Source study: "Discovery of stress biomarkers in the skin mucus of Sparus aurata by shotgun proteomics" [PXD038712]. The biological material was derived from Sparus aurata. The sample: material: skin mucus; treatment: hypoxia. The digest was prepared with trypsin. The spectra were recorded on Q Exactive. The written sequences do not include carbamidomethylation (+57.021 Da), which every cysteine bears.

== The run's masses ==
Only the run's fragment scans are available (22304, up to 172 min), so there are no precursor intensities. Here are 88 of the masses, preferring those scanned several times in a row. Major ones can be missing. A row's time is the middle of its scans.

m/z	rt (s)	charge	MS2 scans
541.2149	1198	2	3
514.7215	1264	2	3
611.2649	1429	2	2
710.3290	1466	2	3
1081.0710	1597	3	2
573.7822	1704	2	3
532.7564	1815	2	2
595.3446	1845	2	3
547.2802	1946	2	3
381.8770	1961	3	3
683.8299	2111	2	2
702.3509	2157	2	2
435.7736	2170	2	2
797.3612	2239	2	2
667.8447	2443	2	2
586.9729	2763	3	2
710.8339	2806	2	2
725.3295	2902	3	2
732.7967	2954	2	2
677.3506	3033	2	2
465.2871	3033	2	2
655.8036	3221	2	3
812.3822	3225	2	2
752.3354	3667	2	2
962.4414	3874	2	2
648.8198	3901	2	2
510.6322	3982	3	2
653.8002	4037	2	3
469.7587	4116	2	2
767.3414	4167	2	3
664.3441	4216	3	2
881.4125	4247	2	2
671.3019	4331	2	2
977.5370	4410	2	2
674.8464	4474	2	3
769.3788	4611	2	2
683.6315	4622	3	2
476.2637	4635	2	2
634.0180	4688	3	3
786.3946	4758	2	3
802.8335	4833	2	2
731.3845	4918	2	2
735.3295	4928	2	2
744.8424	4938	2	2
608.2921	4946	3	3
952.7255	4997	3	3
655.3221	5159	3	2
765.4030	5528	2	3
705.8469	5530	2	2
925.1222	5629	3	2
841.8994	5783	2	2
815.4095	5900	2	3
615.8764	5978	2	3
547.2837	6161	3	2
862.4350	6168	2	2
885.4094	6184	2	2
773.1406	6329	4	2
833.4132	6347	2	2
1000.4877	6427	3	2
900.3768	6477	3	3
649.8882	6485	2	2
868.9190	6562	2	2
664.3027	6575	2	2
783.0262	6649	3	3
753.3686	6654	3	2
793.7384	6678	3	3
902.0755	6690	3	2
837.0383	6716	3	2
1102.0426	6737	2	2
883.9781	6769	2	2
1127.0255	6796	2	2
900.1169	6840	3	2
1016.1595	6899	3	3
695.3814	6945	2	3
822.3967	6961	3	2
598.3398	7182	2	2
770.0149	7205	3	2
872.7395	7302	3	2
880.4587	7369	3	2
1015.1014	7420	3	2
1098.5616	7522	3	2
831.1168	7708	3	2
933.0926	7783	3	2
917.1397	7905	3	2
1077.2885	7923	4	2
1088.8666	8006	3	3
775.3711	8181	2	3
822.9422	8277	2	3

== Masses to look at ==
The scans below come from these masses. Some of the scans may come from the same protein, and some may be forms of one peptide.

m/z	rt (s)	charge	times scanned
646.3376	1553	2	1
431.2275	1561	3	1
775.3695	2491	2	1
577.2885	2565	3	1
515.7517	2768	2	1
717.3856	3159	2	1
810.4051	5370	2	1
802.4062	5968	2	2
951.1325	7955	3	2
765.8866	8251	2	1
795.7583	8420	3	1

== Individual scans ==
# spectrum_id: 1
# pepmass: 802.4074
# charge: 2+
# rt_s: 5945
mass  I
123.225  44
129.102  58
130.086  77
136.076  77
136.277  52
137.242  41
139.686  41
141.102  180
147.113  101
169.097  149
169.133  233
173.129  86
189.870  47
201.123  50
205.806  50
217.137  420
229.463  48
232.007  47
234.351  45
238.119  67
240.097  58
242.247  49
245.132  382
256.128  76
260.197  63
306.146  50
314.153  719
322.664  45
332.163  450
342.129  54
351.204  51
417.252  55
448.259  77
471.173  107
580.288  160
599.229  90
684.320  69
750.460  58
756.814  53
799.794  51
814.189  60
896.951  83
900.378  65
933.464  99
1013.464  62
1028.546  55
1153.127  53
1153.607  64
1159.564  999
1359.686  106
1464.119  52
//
Match: IMSIPEDEQIGMLK (confidence 0.99)
Protein: Myosin-9 (MYH9, A0A671YF98)
Peak annotations: y(1)-18 (129.102) | y(1)-17 (130.086) | y(1) (147.113) | internal SI-28 (173.129) | internal SI (201.123) | a(2) (217.137) | b(2) (245.132) | y(2) (260.197) | b(3)-18 (314.153) | b(3) (332.163) | internal PED (342.129) | y(4) (448.259) | internal PEDE (471.173) | y(10)^2+ (580.288) | internal PEDEQ (599.229) | y(8) (933.464) | y(10) (1159.564) | y(12) (1359.686)

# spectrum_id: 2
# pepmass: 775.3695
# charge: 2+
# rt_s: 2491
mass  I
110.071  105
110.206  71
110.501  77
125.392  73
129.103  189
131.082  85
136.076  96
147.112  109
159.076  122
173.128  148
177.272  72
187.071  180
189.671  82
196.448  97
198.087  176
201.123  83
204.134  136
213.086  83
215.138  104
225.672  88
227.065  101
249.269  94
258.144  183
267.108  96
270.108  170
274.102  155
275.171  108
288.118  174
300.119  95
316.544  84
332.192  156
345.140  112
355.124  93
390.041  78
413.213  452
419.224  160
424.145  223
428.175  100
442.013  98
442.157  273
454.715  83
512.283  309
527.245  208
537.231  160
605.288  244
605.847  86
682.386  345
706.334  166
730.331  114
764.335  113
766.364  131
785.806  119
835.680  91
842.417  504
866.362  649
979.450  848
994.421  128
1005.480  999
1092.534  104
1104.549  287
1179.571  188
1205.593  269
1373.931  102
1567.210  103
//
Match: ASGETVYCGLVHEK (confidence 0.99)
Protein: 60S ribosomal protein L18a (RPL18A, A0A671WMB1)
Peak annotations: immonium H (110.071) | y(1)-18 (129.103) | a(2) (131.082) | immonium Y (136.076) | y(1) (147.112) | b(2) (159.076) | b(3)-18 (198.087) | y(2)-18 (258.144) | internal GET-18 (270.108) | internal SGE (274.102) | internal GET (288.118) | b(4) (345.140) | y(3) (413.213) | b(5)-18 (428.175) | y(4) (512.283) | b(6)-18 (527.245) | y(6) (682.386) | prec-18^2+ (766.364) | y(7) (842.417) | y(8) (1005.480) | y(9) (1104.549) | y(10) (1205.593)

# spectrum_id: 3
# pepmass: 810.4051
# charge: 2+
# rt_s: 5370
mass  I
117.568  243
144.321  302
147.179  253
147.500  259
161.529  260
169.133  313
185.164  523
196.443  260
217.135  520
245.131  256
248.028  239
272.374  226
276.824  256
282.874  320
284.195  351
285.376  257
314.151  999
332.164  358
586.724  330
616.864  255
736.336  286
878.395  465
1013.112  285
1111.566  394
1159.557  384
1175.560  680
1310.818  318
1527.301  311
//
Relative to scan 1, the neutral mass is about 16.00 Da heavier. Shared peaks include scan 1's b(2) and b(3). Moved by the same mass: that scan's y(10) to 1175.560.
Match: IMSIPEDEQIGM[Oxidation]LK (confidence 0.60)
Protein: Myosin-9 (MYH9, A0A671YF98), if the peptide is right
Peak annotations: a(2) (217.135) | b(2) (245.131) | b(3)-18 (314.151) | b(3) (332.164) | y(10)-64 (1111.566) | y(10) (1175.560)

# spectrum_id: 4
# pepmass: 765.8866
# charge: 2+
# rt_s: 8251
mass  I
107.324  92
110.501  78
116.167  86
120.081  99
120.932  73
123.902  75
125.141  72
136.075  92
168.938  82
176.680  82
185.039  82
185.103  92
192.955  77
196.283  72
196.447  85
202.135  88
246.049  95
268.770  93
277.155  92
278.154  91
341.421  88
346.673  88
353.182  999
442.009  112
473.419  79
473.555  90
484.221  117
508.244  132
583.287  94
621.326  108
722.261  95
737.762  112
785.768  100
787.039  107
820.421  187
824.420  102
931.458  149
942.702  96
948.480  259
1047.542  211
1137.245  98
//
Match: [Gln->pyro-Glu]-QLQMVQAQLTEMK (confidence 0.99)
Protein: Myosin-9 (MYH9, A0A671YF98)
Peak annotations: y(2) (278.154) | b(3) (353.182) | b(4) (484.221) | y(4) (508.244) | b(5) (583.287) | y(5) (621.326) | y(7) (820.421) | y(8)-17 (931.458) | y(8) (948.480) | y(9) (1047.542)

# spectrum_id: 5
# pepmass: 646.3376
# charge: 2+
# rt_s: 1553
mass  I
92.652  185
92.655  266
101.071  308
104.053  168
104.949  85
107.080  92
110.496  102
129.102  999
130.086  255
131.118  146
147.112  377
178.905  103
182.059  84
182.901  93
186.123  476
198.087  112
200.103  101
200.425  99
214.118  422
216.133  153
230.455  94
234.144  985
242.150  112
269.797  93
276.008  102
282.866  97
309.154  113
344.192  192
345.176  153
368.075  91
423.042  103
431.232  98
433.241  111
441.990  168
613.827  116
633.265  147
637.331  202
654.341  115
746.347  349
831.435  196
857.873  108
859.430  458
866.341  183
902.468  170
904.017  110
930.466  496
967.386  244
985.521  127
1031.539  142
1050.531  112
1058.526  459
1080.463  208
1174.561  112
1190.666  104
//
Match: MSREEILAQSK (confidence 0.99)
Protein: Myosin-9 (MYH9, A0A671YF98)
Peak annotations: immonium Q (101.071) | immonium M (104.053) | y(1)-18 (129.102) | y(1)-17 (130.086) | y(1) (147.112) | y(2)-18 (216.133) | y(2) (234.144) | y(3)-18 (344.192) | y(3)-17 (345.176) | y(4) (433.241) | b(5) (633.265) | prec-18^2+ (637.331) | b(6) (746.347) | a(7) (831.435) | b(7) (859.430) | a(8) (902.468) | b(8) (930.466) | b(9) (1058.526)

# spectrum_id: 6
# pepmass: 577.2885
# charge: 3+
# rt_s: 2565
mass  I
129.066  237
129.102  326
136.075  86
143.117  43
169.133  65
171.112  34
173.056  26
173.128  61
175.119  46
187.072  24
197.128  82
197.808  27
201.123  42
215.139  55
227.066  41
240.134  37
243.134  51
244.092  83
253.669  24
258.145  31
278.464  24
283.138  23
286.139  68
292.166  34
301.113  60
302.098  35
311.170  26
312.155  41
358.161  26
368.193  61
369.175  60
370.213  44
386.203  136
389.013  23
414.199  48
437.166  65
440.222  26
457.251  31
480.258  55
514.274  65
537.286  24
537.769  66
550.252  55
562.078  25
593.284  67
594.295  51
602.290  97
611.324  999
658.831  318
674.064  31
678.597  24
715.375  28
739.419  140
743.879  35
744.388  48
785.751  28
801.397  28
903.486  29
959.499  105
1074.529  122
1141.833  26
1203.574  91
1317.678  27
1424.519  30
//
Match: QRIECADLNGQNRR (confidence 0.60)
Protein: Low-density lipoprotein receptor-related protein 4 (LRP4, A0A671UUJ8), if the peptide is right
Peak annotations: y(1) (175.119) | y(10)-18^2+ (593.284) | y(10)^2+ (602.290) | y(6) (744.388) | y(13)^2+ (801.397) | y(10) (1203.574)

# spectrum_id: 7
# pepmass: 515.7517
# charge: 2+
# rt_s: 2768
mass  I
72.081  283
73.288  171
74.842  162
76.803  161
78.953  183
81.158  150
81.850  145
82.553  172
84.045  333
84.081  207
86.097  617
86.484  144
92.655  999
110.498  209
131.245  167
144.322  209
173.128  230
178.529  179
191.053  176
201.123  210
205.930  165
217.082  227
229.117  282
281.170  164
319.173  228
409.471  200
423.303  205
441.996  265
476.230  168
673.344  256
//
Match: LDEPAWSGR (confidence 0.90)
Protein: NECAP endocytosis associated 2 (NECAP2, A0A671THZ0)
Peak annotations: immonium E-18 (84.045) | immonium L/I (86.097) | a(2) (201.123) | b(2) (229.117) | y(3) (319.173) | y(6) (673.344)

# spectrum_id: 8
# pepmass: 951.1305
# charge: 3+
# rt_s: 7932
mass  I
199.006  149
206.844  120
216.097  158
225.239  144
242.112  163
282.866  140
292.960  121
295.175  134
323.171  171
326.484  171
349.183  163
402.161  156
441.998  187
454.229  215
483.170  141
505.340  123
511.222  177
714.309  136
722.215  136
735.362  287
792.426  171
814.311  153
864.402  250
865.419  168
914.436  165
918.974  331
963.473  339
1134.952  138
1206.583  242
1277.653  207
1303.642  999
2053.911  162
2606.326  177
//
Match: NTGELFAQAPVEQYPGSVVEAVTDSSR (confidence 0.90)
Protein: NECAP endocytosis associated 2 (NECAP2, A0A671THZ0)
Peak annotations: b(2) (216.097) | internal PGS (242.112) | y(3) (349.183) | b(4) (402.161) | internal PVEQ (454.229) | y(7) (735.362) | y(8) (864.402) | b(9)-18 (914.436) | y(9) (963.473) | y(12) (1206.583) | y(13) (1303.642)

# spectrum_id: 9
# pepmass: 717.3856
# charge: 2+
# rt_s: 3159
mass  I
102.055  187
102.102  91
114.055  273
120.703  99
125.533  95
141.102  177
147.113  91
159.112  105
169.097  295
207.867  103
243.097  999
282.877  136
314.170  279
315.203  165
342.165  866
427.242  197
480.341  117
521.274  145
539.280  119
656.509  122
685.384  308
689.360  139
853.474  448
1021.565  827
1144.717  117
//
Match: [Acetyl]-AEVAPAPAPTTAPAK (confidence 0.99)
Protein: Histone H1 (A0A671VCQ7)
Peak annotations: immonium E (102.055) | b(1) (114.055) | internal AP-28 (141.102) | y(1) (147.113) | internal AP (169.097) | b(2) (243.097) | a(3) (314.170) | y(3) (315.203) | b(3) (342.165) | y(9)^2+ (427.242) | internal PAPTTA (539.280) | y(7) (685.384) | y(9) (853.474) | y(11) (1021.565)

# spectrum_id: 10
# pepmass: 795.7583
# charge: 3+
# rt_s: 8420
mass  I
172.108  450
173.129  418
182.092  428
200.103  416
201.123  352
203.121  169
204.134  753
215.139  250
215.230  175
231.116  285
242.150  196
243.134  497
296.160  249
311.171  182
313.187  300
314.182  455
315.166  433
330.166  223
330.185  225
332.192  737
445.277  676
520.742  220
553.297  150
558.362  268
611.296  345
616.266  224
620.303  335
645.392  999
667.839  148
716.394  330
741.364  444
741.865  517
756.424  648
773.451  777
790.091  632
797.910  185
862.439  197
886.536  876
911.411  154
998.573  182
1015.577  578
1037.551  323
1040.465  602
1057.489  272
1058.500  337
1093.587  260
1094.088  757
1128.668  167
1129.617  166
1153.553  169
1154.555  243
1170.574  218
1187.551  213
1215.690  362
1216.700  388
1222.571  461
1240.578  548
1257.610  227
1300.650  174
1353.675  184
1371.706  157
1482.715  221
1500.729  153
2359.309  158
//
Match: QALESERNELSIELQSLLQGK (confidence 0.99)
Protein: Myosin-9 (MYH9, A0A671YF98)
Peak annotations: a(2) (172.108) | internal LS-28 (173.129) | b(2)-18 (182.092) | b(2) (200.103) | internal LS (201.123) | y(2) (204.134) | internal LE-28 (215.139) | internal LQ (242.150) | internal LE (243.134) | b(3)-17 (296.160) | b(3) (313.187) | y(3)-18 (314.182) | y(3)-17 (315.166) | internal LES (330.166) | y(3) (332.192) | y(4) (445.277) | y(5) (558.362) | b(11)-18^2+ (620.303) | y(6) (645.392) | b(13)-18^2+ (741.364) | b(13)-18^2+ isotope (741.865) | y(7)-17 (756.424) | y(7) (773.451) | prec-17^3+ (790.091) | b(14)-18^2+ (797.910) | y(8) (886.536) | y(9) (1015.577) | b(9)-17 (1040.465) | b(9) (1057.489) | b(9) isotope (1058.500) | y(19)^2+ (1093.587) | y(10) (1128.668) | b(10)-17 (1153.553) | b(10) (1170.574) | y(11) (1215.690) | y(11) isotope (1216.700) | b(11)-17 (1240.578) | b(11) (1257.610) | b(12)-17 (1353.675) | b(13)-17 (1482.715)

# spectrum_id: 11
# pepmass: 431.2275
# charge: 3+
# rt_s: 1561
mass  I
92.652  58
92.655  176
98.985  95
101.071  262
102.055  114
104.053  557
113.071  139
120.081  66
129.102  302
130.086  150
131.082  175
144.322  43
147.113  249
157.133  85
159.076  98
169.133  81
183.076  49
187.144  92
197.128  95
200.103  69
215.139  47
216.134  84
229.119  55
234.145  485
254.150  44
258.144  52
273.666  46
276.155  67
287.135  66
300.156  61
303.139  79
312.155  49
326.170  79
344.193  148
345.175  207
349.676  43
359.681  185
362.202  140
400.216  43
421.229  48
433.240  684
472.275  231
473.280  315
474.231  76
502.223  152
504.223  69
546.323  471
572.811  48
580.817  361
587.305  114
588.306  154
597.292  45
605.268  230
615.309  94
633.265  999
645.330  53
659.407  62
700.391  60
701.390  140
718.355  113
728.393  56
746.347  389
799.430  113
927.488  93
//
The same neutral mass as scan 5, at another charge and at about the same time. Recurring here: that scan's b(5), b(6), y(1), y(2) and y(4).
Match: MSREEILAQSK (confidence 0.99)
Protein: Myosin-9 (MYH9, A0A671YF98)
Peak annotations: immonium Q (101.071) | immonium E (102.055) | immonium M (104.053) | y(1)-18 (129.102) | y(1)-17 (130.086) | y(1) (147.113) | internal AQ (200.103) | y(2)-18 (216.134) | y(2) (234.145) | y(5)^2+ (273.666) | internal AQS (287.135) | y(3)-18 (344.193) | y(3)-17 (345.175) | y(3) (362.202) | internal LAQS (400.216) | y(4) (433.240) | internal SREE (502.223) | b(4) (504.223) | y(5) (546.323) | y(10)^2+ (580.817) | a(5) (605.268) | b(5) (633.265) | y(6) (659.407) | a(6) (718.355) | b(6) (746.347)

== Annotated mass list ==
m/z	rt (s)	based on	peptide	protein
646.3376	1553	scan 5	MSREEILAQSK	MYH9
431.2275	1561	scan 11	MSREEILAQSK	MYH9
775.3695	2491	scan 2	ASGETVYCGLVHEK	RPL18A
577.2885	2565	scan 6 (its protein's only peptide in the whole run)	QRIECADLNGQNRR (uncertain)	LRP4, if the peptide is right (rests on one peptide)
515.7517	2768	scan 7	LDEPAWSGR	NECAP2
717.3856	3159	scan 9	[Acetyl]-AEVAPAPAPTTAPAK	Histone H1 (A0A671VCQ7)
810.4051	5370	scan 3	IMSIPEDEQIGM[Oxidation]LK (uncertain)	MYH9, if the peptide is right
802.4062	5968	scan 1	IMSIPEDEQIGMLK	MYH9
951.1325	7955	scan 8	NTGELFAQAPVEQYPGSVVEAVTDSSR	NECAP2
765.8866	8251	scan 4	[Gln->pyro-Glu]-QLQMVQAQLTEMK	MYH9
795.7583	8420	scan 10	QALESERNELSIELQSLLQGK	MYH9

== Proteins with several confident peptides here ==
- Scans 1, 4, 5, 10 and 11: 4 peptides of Myosin-9 (MYH9, A0A671YF98). These scans cover residues 329-342, 1224-1244, 1362-1374 and 1663-1673 of its 1961 residues. Scan 3 may belong here too.
- Scans 7 and 8: 2 peptides of NECAP endocytosis associated 2 (NECAP2, A0A671THZ0). These scans cover residues 38-46 and 64-90 of its 255 residues.